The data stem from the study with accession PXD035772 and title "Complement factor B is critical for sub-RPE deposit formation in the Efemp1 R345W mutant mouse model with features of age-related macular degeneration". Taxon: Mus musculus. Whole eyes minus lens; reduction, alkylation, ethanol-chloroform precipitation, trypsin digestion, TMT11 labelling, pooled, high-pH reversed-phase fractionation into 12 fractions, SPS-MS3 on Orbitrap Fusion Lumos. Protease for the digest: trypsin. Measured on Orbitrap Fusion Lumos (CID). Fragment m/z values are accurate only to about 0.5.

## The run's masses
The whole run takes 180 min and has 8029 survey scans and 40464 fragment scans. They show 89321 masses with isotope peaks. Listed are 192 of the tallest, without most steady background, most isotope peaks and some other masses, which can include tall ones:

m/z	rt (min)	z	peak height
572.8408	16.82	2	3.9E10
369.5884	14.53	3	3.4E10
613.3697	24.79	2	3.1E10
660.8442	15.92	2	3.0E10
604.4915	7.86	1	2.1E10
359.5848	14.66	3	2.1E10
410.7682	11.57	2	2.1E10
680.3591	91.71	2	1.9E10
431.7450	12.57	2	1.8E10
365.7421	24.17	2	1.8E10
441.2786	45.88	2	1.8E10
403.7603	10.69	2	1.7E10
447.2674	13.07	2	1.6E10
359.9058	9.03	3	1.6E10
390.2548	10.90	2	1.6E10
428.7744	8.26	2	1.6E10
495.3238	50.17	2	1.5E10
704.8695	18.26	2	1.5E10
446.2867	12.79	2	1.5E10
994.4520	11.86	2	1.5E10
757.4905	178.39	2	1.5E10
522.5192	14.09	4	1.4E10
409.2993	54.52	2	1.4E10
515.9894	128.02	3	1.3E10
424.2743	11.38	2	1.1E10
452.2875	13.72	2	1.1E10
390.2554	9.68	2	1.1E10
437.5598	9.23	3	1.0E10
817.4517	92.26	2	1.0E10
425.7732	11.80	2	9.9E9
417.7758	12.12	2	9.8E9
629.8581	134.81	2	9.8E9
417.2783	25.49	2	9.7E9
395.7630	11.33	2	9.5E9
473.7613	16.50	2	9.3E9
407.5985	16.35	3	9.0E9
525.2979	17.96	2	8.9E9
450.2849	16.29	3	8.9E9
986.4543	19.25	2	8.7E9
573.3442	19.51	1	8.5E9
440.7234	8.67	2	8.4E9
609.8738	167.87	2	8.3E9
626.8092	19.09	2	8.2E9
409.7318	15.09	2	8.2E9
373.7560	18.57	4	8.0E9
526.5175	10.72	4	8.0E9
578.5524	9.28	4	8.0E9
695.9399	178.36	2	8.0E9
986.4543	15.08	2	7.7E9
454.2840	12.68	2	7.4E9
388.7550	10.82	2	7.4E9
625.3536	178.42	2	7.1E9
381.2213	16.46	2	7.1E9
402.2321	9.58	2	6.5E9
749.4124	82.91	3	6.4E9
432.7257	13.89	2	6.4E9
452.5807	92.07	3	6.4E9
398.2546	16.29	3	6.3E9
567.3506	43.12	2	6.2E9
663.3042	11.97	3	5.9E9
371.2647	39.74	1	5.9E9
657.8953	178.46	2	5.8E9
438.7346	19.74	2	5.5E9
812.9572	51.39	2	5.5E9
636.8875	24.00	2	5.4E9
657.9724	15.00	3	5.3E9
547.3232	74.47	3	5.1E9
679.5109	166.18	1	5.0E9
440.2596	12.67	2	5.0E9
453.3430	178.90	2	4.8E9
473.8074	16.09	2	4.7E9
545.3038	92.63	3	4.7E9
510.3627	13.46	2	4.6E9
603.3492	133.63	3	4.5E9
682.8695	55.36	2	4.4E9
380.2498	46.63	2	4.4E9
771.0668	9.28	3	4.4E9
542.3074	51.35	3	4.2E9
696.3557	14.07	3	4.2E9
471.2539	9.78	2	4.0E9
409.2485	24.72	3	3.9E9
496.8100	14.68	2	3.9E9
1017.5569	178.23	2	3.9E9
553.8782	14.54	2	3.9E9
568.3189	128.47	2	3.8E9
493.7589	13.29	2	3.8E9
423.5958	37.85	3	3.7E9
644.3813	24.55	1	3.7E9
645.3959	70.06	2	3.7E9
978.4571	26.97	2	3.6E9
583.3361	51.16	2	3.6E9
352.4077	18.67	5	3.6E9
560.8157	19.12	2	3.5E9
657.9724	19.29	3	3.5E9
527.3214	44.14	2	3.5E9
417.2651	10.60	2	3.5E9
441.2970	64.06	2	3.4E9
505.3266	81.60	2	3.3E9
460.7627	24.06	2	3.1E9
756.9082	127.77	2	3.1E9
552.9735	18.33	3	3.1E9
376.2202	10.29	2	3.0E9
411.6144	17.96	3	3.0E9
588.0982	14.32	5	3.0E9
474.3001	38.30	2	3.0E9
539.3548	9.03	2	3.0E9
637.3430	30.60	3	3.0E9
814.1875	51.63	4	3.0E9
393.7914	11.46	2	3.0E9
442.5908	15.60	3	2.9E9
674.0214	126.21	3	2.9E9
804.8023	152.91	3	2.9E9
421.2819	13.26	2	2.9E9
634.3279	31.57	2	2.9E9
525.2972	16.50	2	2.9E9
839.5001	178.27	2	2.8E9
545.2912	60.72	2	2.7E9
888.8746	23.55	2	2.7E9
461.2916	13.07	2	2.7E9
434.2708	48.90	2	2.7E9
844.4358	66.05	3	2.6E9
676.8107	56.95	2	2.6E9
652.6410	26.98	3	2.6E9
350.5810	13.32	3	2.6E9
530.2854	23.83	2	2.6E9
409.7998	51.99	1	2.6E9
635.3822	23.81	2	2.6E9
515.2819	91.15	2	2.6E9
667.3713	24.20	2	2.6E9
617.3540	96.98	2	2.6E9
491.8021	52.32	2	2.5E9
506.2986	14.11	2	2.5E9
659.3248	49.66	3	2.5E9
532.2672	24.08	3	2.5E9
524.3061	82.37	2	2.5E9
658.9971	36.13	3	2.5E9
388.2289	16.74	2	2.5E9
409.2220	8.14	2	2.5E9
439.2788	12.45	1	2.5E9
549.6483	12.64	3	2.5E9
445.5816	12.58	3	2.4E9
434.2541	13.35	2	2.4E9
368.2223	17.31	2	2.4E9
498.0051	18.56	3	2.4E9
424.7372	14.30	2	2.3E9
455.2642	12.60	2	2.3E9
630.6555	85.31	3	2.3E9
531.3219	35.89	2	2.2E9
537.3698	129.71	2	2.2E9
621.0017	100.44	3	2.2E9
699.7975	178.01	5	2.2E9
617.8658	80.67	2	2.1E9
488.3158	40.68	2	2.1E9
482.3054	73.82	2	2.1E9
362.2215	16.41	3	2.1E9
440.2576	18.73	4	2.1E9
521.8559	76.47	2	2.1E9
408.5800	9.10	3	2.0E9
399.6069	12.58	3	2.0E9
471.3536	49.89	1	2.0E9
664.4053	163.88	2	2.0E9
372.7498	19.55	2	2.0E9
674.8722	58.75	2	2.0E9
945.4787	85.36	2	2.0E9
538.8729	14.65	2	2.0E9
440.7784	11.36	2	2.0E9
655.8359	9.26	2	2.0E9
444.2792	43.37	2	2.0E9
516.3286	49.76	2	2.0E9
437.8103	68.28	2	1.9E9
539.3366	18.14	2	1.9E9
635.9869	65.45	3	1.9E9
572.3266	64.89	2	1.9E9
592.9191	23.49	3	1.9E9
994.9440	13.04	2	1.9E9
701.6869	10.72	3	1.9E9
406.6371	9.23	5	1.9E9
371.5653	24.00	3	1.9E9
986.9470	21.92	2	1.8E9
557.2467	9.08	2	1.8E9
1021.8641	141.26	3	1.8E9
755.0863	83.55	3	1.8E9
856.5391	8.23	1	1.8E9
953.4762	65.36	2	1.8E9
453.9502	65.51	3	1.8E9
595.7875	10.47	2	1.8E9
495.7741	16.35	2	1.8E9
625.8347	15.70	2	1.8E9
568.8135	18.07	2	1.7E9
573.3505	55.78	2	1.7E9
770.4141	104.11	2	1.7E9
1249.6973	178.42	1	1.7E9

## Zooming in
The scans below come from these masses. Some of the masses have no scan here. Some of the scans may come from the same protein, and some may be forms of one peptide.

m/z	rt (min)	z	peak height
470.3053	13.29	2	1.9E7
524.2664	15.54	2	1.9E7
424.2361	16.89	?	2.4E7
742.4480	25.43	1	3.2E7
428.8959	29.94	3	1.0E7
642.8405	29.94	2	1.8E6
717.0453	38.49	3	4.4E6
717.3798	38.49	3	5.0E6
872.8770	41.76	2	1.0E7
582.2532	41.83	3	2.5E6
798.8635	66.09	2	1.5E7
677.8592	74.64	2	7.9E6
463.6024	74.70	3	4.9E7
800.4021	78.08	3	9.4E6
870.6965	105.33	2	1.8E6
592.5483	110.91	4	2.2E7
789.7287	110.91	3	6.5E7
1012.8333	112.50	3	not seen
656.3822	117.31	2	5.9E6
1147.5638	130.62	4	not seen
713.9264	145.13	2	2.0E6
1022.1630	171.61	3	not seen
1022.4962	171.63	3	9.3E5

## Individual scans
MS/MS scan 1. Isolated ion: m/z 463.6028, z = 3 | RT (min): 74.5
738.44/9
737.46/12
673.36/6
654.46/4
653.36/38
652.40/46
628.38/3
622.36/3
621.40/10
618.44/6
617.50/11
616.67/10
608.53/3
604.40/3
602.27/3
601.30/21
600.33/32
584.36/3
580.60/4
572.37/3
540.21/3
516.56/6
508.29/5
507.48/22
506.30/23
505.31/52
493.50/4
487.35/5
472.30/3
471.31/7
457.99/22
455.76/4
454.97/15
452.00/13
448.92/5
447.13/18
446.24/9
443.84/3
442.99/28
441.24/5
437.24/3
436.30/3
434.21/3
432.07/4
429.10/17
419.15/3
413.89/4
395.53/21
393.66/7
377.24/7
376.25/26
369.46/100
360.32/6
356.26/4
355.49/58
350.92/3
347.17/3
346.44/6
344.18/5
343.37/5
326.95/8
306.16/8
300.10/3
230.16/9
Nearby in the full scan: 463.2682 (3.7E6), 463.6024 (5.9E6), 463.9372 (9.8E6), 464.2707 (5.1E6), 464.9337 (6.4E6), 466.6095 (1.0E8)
Fragment matches:
  376.25 y1 +K[+229.1629]
  505.31 y2 +E
  652.40 y3 +F
  395.53 y4 2+ +H
  471.31 b2 +[+229.1629]-LQ
  600.33 b3 +E
  737.46 b4 +H
  369.46 b4 2+
  442.99 b5 2+ +F
  487.35 y2-H2O
  572.37 a3
  457.99 p-H2O 3+
  377.24 y1 isotope
  506.30 y2 isotope
Best candidate: [+229.1629]-LQEHFEK[+229.1629]
ID confidence: 0.98
From: Protein PTHB1 (Bbs9, Q811G0)

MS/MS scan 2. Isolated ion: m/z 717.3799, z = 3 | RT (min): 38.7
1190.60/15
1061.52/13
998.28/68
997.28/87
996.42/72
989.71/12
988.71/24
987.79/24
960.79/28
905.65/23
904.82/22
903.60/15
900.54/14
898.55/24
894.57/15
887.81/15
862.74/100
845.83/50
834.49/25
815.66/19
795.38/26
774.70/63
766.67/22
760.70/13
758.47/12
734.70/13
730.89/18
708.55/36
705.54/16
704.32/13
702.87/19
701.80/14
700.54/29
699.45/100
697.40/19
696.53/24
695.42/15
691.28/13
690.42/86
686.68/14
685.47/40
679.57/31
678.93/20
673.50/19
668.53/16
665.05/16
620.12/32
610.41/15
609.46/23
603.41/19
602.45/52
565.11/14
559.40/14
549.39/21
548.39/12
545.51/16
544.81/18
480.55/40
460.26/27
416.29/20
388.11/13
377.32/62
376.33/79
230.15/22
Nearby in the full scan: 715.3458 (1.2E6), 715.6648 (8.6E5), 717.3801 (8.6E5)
Fragment matches:
  376.33 y1 +K[+229.1629]
  602.45 y3 +PE
  480.55 y4 2+ +K[+229.1629]
  609.46 y6 2+ +EE
  673.50 y7 2+ +Q
  730.89 y8 2+ +N
  795.38 y9 2+ +E
  845.83 y10 2+ +T
  460.26 b2 +[+229.1629]-DD
  690.42 b4 +TE
  1061.52 b7 +NQE
  1190.60 b8 +E
  774.70 b9 2+ +K[+229.1629]
  887.81 b11 2+ +PE
  603.41 y3 isotope
  691.28 b4 isotope
Best candidate: [+229.1629]-DDTENQEEK[+229.1629]PEK[+229.1629] picked at isotope +1
ID confidence: 0.98
From: Chromodomain helicase DNA binding protein 3 (Chd3, B1AR17)

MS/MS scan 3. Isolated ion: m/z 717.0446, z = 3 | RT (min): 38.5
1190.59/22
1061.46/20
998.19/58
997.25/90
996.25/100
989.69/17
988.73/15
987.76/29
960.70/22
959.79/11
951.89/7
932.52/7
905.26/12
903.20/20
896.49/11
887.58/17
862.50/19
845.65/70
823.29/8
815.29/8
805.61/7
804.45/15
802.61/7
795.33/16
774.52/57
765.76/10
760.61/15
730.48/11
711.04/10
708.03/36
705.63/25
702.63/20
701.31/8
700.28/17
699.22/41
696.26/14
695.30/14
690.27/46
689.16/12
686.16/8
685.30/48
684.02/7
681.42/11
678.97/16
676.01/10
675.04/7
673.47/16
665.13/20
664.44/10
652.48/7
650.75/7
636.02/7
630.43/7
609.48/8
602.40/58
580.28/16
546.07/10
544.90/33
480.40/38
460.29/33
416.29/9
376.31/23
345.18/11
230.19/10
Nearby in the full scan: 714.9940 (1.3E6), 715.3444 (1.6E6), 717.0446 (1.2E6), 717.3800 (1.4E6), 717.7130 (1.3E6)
Fragment matches:
  376.31 y1 +K[+229.1629]
  602.40 y3 +PE
  959.79 y4 +K[+229.1629]
  480.40 y4 2+
  544.90 y5 2+ +E
  609.48 y6 2+ +E
  673.47 y7 2+ +Q
  730.48 y8 2+ +N
  795.33 y9 2+ +E
  845.65 y10 2+ +T
  903.20 y11 2+ +D
  345.18 b1 +[+229.1629]-D
  460.29 b2 +D
  690.27 b4 +TE
  804.45 b5 +N
  932.52 b6 +Q
  1061.46 b7 +E
  1190.59 b8 +E
  774.52 b9 2+ +K[+229.1629]
  887.58 b11 2+ +PE
  664.44 y7-H2O 2+
  711.04 p-H2O 3+
  805.61 b5 isotope
Best candidate: [+229.1629]-DDTENQEEK[+229.1629]PEK[+229.1629]
ID confidence: 0.99
From: Chromodomain helicase DNA binding protein 3 (Chd3, B1AR17)

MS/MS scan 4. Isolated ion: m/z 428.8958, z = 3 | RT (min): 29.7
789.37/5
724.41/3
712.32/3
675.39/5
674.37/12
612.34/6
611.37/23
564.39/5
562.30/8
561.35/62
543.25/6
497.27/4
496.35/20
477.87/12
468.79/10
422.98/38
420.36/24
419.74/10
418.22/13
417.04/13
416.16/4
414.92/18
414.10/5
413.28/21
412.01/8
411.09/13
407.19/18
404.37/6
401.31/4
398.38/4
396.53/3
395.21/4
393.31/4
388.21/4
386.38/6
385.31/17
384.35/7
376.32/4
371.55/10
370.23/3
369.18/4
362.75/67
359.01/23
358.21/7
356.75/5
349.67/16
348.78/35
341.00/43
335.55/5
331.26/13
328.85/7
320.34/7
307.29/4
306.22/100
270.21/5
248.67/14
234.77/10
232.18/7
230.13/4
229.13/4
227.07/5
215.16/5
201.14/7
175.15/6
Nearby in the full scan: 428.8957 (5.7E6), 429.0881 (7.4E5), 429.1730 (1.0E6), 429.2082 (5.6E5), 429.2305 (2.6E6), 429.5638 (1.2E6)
Fragment matches:
  175.15 y1 +R
  232.18 y2 +G
  331.26 y3 +V
  561.35 y5 +ET
  674.37 y6 +L
  789.37 y7 +D
  395.21 y7 2+
  496.35 b2 +[+229.1629]-EH
  248.67 b2 2+
  611.37 b3 +D
  306.22 b3 2+
  724.41 b4 +L
  362.75 b4 2+
  477.87 b6 2+ +ET
  215.16 y2-NH3
  468.79 b6-H2O 2+
  422.98 p-H2O 3+
  497.27 b2 isotope
  562.30 y5 isotope
  612.34 b3 isotope
  675.39 y6 isotope
Best candidate: [+229.1629]-EHDLETVGR
ID confidence: 0.99
From: Potassium voltage-gated channel subfamily V member 2 (Kcnv2, Q8CFS6)

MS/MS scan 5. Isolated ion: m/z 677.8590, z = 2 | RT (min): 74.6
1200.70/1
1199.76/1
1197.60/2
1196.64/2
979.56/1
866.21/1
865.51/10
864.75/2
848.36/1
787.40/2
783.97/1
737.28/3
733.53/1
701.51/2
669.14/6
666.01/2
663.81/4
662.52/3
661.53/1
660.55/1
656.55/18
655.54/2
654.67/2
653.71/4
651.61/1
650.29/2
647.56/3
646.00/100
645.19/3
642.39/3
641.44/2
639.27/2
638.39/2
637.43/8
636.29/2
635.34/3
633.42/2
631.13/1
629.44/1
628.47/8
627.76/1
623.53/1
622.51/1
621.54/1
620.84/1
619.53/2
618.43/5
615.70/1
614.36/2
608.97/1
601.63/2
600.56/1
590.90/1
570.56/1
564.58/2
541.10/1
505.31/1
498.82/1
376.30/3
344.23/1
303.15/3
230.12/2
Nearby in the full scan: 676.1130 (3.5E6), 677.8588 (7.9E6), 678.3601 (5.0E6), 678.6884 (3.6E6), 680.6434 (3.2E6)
Fragment matches:
  376.30 y1 +K[+229.1629]
  618.43 y3 +IE
  737.28 b4
  619.53 y3 isotope
Best candidate: [+229.1629]-NM[+15.9949]MDIEK[+229.1629]
ID confidence: 0.65
Also possible: [+229.1629]-NMM[+15.9949]DIEK[+229.1629] - 0.25
Localization is not certain.
From: Solute carrier family 12 member 4 (Slc12a4, Q9JIS8)

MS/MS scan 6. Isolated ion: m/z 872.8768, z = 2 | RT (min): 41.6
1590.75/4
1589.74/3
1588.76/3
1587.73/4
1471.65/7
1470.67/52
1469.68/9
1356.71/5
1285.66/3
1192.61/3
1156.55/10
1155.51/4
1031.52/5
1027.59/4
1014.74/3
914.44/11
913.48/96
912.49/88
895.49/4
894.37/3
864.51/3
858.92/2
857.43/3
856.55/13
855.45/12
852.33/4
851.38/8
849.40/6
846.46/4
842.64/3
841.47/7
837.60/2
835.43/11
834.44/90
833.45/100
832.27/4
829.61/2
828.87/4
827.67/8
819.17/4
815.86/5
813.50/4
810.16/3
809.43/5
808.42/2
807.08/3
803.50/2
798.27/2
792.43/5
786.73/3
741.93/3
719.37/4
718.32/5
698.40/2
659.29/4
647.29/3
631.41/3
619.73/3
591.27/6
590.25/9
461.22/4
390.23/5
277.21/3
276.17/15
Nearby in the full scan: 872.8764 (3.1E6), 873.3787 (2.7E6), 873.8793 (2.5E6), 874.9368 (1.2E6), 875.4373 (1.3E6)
Fragment matches:
  276.17 y2 +TR
  912.49 y7
  1027.59 y8 +D
  1155.51 y10 +GA
  390.23 b1 +[+229.1629]-C[+57.0215]
  461.22 b2 +A
  590.25 b3 +E
  647.29 b4 +G
  718.32 b5 +A
  833.45 b6 +D
  1031.52 b8 +PT
  1469.68 b11 +C[+57.0215]YD
  798.27 y6-NH3
  894.37 y7-H2O
  895.49 y7-NH3
Best candidate: [+229.1629]-C[+57.0215]AEGADPTC[+57.0215]YDTR
ID confidence: 0.99
From: Vitamin D-binding protein (Gc, P21614)

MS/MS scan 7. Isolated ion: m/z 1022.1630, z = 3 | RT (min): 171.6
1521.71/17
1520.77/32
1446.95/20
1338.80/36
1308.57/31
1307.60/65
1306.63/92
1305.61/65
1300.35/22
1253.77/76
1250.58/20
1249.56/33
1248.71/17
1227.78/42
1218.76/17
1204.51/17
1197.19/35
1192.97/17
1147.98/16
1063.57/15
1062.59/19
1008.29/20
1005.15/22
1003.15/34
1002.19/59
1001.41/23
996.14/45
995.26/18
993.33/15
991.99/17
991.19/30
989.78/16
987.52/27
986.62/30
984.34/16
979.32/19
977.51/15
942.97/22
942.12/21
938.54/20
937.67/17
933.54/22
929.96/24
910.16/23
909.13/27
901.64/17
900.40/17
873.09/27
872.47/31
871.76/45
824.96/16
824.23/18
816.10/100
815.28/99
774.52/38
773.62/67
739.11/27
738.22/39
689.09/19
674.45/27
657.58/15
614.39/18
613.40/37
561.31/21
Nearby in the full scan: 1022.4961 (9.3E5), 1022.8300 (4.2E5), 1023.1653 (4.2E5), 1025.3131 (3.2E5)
Fragment matches:
  561.31 y5
  674.45 y6 +L
  773.62 y7 +V
  933.54 y8 +C[+57.0215]
  1062.59 y9 +E
  1248.71 y11 +GE
  1305.61 y12 +G
  613.40 b3 +[+229.1629]-FVH
  738.22 b10 2+
  824.23 b12 2+ +AT
  909.13 b14 2+ +IG
  937.67 b15 2+ +G
  1002.19 b16 2+ +E
  614.39 b3 isotope
  774.52 y7 isotope
  1063.57 y9 isotope
Best candidate: [+229.1629]-FVHPC[+57.0215]TQM[+15.9949]EVATIGGEEC[+57.0215]VLGLTDR
ID confidence: 0.45
Also possible: [+229.1629]-FVHP[+15.9949]C[+57.0215]TQMEVATIGGEEC[+57.0215]VLGLTDR - 0.25
Localization is not certain.
From: Elongator complex protein 1 (Elp1, Q7TT37), if the peptide is right

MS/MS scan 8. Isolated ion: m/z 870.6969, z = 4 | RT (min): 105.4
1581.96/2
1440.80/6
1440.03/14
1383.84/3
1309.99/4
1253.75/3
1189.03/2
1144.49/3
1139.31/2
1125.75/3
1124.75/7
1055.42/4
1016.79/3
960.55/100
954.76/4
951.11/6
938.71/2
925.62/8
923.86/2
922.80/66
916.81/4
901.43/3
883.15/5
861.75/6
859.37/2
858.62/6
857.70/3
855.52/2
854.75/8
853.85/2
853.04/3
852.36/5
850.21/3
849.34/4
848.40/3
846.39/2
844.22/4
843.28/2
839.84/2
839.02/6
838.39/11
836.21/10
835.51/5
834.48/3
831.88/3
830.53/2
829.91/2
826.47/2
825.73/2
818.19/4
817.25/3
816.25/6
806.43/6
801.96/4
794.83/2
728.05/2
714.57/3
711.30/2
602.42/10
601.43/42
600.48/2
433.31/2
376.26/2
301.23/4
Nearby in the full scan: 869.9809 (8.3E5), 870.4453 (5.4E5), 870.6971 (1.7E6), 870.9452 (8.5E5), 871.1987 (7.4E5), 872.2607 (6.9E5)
Fragment matches:
  433.31 y2 +GK[+229.1629]
  601.43 y4 +PA
  301.23 y4 2+
  714.57 y5 +I
  801.96 y13 2+
  846.39 b15 2+
  1124.75 b21 2+
  836.21 b23 3+ +QE
  1440.03 b26 2+ +IM[+15.9949]I
  960.55 b26 3+
  838.39 b15-NH3 2+
  922.80 y16 2+ or b25 3+
  602.42 y4 isotope
Best candidate: [+229.1629]-GRGGPPGQFHDNANGGQNGTVQEIM[+15.9949]IPAGK[+229.1629] picked at isotope +1
ID confidence: 0.60
Also possible: [+229.1629]-GRGGPPGQFHDNANGGQN[+0.9840]GTVQEIM[+15.9949]IPAGK[+229.1629] - 0.20
A deamidated peptide is hard to tell from a heavier isotope of the unmodified one.
From: Far upstream element-binding protein 2 (Khsrp, Q3U0V1), if the peptide is right

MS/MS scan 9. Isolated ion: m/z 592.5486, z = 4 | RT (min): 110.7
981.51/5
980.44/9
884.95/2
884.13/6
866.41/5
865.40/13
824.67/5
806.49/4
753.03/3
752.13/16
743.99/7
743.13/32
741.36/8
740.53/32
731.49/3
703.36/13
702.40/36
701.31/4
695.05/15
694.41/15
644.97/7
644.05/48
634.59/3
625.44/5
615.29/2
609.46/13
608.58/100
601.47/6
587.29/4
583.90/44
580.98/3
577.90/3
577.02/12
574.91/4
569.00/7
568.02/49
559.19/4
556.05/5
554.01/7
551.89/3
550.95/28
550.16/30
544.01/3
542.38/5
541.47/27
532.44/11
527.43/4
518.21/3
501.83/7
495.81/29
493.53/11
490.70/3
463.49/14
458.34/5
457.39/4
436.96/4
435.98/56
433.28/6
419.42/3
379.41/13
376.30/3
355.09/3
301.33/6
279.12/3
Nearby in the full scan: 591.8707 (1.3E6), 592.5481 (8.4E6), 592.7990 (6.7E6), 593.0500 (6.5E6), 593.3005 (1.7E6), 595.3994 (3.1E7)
Fragment matches:
  376.30 y1 +K[+229.1629]
  601.47 y3 +PQ
  379.41 y4 2+ +R
  435.98 y5 2+ +L
  493.53 y6 2+ +D
  608.58 y8 2+ +DD
  644.05 y9 2+ +A
  694.41 y10 2+ +T
  463.49 y10 3+
  752.13 y11 2+ +D
  458.34 b2 +[+229.1629]-DI
  587.29 b3 +E
  702.40 b4 +D
  865.40 b5 +Y
  980.44 b6 +D
  541.47 b7 2+ +T
  577.02 b8 2+ +A
  884.13 b13 2+
  568.02 b8-H2O 2+
  740.53 b11-H2O 2+ or y4-NH3
  703.36 b4 isotope
  866.41 b5 isotope
  981.51 b6 isotope
Best candidate: [+229.1629]-DIEDYDTADDDLRPQK[+229.1629]
ID confidence: 0.99
From: Rhodopsin kinase GRK1 (Grk1, Q9WVL4)

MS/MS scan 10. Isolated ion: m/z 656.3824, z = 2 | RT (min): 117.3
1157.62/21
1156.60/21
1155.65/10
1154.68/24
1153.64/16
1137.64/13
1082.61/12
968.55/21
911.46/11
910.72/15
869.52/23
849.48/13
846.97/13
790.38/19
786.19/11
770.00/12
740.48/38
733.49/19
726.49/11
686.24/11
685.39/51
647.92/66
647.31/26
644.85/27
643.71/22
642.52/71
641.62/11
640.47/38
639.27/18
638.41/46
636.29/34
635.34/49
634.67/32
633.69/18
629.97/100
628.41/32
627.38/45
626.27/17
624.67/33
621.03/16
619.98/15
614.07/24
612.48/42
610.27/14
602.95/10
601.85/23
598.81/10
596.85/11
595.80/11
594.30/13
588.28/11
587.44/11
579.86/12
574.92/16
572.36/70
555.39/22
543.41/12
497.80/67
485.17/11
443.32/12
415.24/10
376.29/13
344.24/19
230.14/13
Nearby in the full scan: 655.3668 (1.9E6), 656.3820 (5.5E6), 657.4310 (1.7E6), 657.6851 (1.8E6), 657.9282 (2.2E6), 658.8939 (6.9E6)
Fragment matches:
  627.38 y5
  740.48 y6 +I
  869.52 y7 +E
  968.55 y8 +V
  344.24 b1 +[+229.1629]-N
  443.32 b2 +V
  572.36 b3 +E
  685.39 b4 +I
  1137.64 b8
  555.39 b3-NH3
  415.24 a2
  647.31 p-H2O 2+
  686.24 b4 isotope
Best candidate: [+229.1629]-NVEIPQLNR
ID confidence: 0.99
From: MMS19 nucleotide excision repair protein homolog (Mms19, Q9D071)

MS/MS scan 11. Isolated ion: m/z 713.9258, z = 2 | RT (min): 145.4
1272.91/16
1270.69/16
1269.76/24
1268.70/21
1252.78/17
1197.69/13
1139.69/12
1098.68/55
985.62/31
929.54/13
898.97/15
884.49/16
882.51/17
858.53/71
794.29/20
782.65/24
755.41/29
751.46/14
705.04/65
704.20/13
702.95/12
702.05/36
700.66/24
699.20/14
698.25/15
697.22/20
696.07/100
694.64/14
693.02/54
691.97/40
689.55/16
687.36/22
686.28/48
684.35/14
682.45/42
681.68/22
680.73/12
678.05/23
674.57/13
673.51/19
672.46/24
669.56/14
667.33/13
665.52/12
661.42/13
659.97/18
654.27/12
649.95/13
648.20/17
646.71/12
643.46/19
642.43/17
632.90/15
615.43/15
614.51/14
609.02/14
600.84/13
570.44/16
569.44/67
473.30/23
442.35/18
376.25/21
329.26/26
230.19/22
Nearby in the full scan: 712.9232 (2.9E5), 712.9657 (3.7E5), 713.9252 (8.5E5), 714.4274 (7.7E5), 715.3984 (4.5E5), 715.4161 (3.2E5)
Fragment matches:
  569.44 y5
  755.41 y7 +GE
  884.49 y8 +E
  985.62 y9 +T
  1098.68 y10 +L
  329.26 b1 +[+229.1629]-V
  442.35 b2 +L
  672.46 b4 +TE
  858.53 b6 +GE
  1139.69 b9 +PLA
  1252.78 b10 +L
  705.04 p-H2O 2+
  570.44 y5 isotope
Best candidate: [+229.1629]-VLTEGEPLALR
ID confidence: 0.99
From: High affinity immunoglobulin gamma Fc receptor I (Fcgr1, P26151)

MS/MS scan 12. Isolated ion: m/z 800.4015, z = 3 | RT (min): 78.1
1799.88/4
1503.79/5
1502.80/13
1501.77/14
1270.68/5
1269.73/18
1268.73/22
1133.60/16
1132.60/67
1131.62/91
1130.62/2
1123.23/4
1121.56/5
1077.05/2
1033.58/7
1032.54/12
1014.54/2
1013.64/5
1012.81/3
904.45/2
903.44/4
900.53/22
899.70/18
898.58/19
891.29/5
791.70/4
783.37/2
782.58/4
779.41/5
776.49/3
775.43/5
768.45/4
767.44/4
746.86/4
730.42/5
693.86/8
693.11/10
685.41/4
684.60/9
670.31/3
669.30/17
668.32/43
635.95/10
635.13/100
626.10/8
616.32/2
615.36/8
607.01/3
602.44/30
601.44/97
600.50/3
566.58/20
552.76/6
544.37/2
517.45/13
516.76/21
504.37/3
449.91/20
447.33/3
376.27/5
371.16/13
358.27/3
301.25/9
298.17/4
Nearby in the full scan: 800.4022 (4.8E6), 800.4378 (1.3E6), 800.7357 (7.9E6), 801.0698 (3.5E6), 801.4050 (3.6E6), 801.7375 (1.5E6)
Fragment matches:
  376.27 y1 +K[+229.1629]
  447.33 y2 +A
  504.37 y3 +G
  601.44 y4 +P
  301.25 y4 2+
  730.42 y5 +E
  898.58 y7 +PA
  449.91 y7 2+
  1013.64 y8 +D
  1268.73 y11 +PTG
  635.13 y11 2+
  684.60 y12 2+ +V
  544.37 b3 +[+229.1629]-QEG
  615.36 b4 +A
  775.43 b5 +C[+57.0215]
  903.44 b6 +Q
  1032.54 b7 +E
  516.76 b7 2+
  1131.62 b8 +V
  566.58 b8 2+
  693.86 b11 2+ +PTG
  1501.77 b12 +D
  626.10 y11-H2O 2+
  602.44 y4 isotope
  616.32 b4 isotope
  904.45 b6 isotope
  1033.58 b7 isotope
  1132.60 b8 isotope
  1269.73 y11 isotope
  1502.80 b12 isotope
Best candidate: [+229.1629]-QEGAC[+57.0215]QEVPTGDPAEPGAK[+229.1629]
ID confidence: 0.99
From: tRNA-dihydrouridine(47) synthase [NAD(P)(+)]-like (Dus3l, Q91XI1)

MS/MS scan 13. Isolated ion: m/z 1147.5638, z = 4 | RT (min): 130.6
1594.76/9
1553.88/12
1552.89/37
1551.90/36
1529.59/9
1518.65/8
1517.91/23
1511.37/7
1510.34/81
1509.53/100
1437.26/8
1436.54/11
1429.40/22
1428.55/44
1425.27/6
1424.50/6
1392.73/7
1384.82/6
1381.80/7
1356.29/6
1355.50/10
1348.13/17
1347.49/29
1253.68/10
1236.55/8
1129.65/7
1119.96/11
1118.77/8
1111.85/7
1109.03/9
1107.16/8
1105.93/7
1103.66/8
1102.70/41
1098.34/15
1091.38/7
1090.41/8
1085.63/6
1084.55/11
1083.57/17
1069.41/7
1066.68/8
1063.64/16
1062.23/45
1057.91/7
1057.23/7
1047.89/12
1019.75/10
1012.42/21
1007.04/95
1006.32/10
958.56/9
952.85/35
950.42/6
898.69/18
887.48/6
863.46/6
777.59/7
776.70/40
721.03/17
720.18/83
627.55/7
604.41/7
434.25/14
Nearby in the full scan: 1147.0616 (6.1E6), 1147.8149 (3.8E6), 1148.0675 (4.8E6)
Fragment matches: no assignments
Best candidate: unknown

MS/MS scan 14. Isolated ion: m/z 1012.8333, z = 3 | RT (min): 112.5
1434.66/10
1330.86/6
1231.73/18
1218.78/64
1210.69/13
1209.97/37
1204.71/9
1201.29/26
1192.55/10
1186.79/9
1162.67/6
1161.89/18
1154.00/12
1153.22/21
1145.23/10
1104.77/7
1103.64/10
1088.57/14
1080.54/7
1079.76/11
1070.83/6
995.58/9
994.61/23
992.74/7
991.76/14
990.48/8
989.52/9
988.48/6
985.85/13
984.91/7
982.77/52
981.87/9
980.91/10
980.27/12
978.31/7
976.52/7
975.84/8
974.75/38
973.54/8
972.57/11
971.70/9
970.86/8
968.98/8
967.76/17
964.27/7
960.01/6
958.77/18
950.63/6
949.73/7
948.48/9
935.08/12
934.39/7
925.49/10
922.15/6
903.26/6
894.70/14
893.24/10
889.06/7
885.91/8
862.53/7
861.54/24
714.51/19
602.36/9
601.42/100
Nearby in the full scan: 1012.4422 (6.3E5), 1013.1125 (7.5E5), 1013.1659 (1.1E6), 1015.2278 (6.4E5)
Fragment matches:
  601.42 y4
  714.51 y5 +I
  861.54 y6 +M[+15.9949]
  974.75 y7 +I
  1103.64 y8 +E
  1231.73 y9 +Q
  1330.86 y10 +V
  894.70 y15 2+
  980.27 y17 2+ +NG
  1192.55 b12
  1434.66 b15 +GGQ
  967.76 b20 2+
  1088.57 b22 2+ +EI
  1218.78 b24 2+ +M[+15.9949]I
  989.52 b10-H2O
  1079.76 b22-H2O 2+
  1153.22 b23-H2O 2+
  602.36 y4 isotope
  862.53 y6 isotope
  975.84 y7 isotope
  1104.77 y8 isotope
Best candidate: GGPPGQFHDNANGGQNGTVQEIM[+15.9949]IPAGK[+229.1629]
ID confidence: 0.90
From: Far upstream element-binding protein 2 (Khsrp, Q3U0V1)

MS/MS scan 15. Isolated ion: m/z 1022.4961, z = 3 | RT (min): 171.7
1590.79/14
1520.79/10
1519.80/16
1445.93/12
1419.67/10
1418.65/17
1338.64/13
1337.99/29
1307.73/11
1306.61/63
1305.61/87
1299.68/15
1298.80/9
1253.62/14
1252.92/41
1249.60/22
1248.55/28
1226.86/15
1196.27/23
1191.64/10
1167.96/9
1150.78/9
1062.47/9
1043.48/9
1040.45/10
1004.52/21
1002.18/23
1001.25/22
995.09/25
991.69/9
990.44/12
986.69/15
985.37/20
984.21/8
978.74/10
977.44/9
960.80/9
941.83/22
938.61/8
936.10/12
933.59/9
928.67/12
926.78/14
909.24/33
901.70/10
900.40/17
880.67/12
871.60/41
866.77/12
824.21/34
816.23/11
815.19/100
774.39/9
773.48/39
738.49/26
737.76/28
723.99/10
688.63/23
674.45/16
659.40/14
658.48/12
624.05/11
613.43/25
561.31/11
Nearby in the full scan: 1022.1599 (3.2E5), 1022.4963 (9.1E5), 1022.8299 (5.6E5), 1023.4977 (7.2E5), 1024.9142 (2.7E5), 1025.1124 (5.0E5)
Fragment matches:
  561.31 y5
  674.45 y6 +L
  773.48 y7 +V
  933.59 y8 +C[+57.0215]
  1062.47 y9 +E
  1191.64 y10 +E
  1248.55 y11 +G
  1305.61 y12 +G
  1418.65 y13 +I
  1519.80 y14 +T
  1590.79 y15 +A
  1226.86 y22 2+
  613.43 b3 +[+229.1629]-FVH
  624.05 b8 2+
  688.63 b9 2+ +E
  824.21 b12 2+ +VAT
  880.67 b13 2+ +I
  909.24 b14 2+ +G
  1002.18 b16 2+ +GE
  1196.27 b19 2+ +EC[+57.0215]V
  1252.92 b20 2+ +L
  1337.99 b22 2+ +GL
  1445.93 b24 2+ +TD
  815.19 b12-H2O 2+
  871.60 b13-H2O 2+
  928.67 b15-H2O 2+
  774.39 y7 isotope
  1249.60 y11 isotope
  1306.61 y12 isotope
  1419.67 y13 isotope
  1520.79 y14 isotope
Best candidate: [+229.1629]-FVHPC[+57.0215]TQM[+15.9949]EVATIGGEEC[+57.0215]VLGLTDR picked at isotope +1
ID confidence: 0.75
Also possible: [+229.1629]-FVHP[+15.9949]C[+57.0215]TQMEVATIGGEEC[+57.0215]VLGLTDR picked at isotope +1 - 0.20
Localization is not certain.
From: Elongator complex protein 1 (Elp1, Q7TT37)

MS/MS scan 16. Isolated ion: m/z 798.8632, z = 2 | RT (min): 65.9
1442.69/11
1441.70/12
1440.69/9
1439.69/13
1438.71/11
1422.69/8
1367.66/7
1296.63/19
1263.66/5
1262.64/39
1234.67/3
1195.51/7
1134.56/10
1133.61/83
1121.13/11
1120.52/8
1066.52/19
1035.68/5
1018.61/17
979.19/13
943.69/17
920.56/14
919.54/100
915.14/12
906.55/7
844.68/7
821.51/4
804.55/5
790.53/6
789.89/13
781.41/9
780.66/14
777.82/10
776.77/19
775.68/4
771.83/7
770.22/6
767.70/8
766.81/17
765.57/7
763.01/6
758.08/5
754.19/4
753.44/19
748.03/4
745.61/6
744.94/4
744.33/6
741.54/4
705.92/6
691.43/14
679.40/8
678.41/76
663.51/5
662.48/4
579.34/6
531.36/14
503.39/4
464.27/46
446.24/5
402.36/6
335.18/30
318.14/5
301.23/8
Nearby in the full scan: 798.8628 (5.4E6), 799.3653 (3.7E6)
Fragment matches:
  335.18 y2 +C[+57.0215]R
  464.27 y3 +E
  579.34 y4 +D
  678.41 y5 +V
  906.55 y7 +LD
  1066.52 y8 +C[+57.0215]
  1195.51 y9 +E
  1296.63 y10 +T
  301.23 b1 +[+229.1629]-A
  402.36 b2 +T
  531.36 b3 +E
  691.43 b4 +C[+57.0215]
  804.55 b5 +L
  919.54 b6 +D
  1018.61 b7 +V
  1133.61 b8 +D
  1262.64 b9 +E
  1422.69 b10 +C[+57.0215]
  318.14 y2-NH3
  446.24 y3-H2O
  503.39 a3
  663.51 a4
  1234.67 a9
  789.89 p-H2O 2+
  679.40 y5 isotope
  920.56 b6 isotope
  1134.56 b8 isotope
  1263.66 b9 isotope
Best candidate: [+229.1629]-ATEC[+57.0215]LDVDEC[+57.0215]R
ID confidence: 0.99
From: Latent-transforming growth factor beta-binding protein 4 (Ltbp4, Q8K4G1)

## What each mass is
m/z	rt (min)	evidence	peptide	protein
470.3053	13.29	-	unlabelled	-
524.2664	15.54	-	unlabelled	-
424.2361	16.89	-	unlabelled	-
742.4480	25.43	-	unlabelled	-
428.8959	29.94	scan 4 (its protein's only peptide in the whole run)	[+229.1629]-EHDLETVGR	Kcnv2 (rests on one peptide)
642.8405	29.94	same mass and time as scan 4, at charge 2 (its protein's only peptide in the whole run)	[+229.1629]-EHDLETVGR	Kcnv2 (rests on one peptide)
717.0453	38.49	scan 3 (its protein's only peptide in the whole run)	[+229.1629]-DDTENQEEK[+229.1629]PEK[+229.1629]	Chd3 (rests on one peptide)
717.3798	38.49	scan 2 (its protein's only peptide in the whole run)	[+229.1629]-DDTENQEEK[+229.1629]PEK[+229.1629] picked at isotope +1	Chd3 (rests on one peptide)
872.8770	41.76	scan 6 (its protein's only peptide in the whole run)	[+229.1629]-C[+57.0215]AEGADPTC[+57.0215]YDTR	Gc (rests on one peptide)
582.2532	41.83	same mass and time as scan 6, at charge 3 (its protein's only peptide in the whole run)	[+229.1629]-C[+57.0215]AEGADPTC[+57.0215]YDTR	Gc (rests on one peptide)
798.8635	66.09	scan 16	[+229.1629]-ATEC[+57.0215]LDVDEC[+57.0215]R	Ltbp4
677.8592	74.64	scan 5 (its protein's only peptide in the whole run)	[+229.1629]-NM[+15.9949]MDIEK[+229.1629] (site uncertain)	Slc12a4 (rests on one peptide)
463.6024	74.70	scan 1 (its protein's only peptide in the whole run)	[+229.1629]-LQEHFEK[+229.1629]	Bbs9 (rests on one peptide)
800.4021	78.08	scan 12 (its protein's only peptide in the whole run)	[+229.1629]-QEGAC[+57.0215]QEVPTGDPAEPGAK[+229.1629]	Dus3l (rests on one peptide)
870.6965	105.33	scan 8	[+229.1629]-GRGGPPGQFHDNANGGQNGTVQEIM[+15.9949]IPAGK[+229.1629] picked at isotope +1 (uncertain)	Khsrp, if the peptide is right
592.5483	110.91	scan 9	[+229.1629]-DIEDYDTADDDLRPQK[+229.1629]	Grk1
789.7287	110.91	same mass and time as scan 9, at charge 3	[+229.1629]-DIEDYDTADDDLRPQK[+229.1629]	Grk1
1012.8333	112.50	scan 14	GGPPGQFHDNANGGQNGTVQEIM[+15.9949]IPAGK[+229.1629]	Khsrp
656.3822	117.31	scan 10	[+229.1629]-NVEIPQLNR	Mms19
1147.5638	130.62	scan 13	unlabelled	-
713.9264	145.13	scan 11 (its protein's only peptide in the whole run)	[+229.1629]-VLTEGEPLALR	Fcgr1 (rests on one peptide)
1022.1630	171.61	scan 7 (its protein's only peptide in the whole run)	[+229.1629]-FVHPC[+57.0215]TQM[+15.9949]EVATIGGEEC[+57.0215]VLGLTDR (only a guess)	Elp1, if the peptide is right (rests on one peptide)
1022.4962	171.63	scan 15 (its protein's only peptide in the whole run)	[+229.1629]-FVHPC[+57.0215]TQM[+15.9949]EVATIGGEEC[+57.0215]VLGLTDR picked at isotope +1 (site uncertain)	Elp1 (rests on one peptide)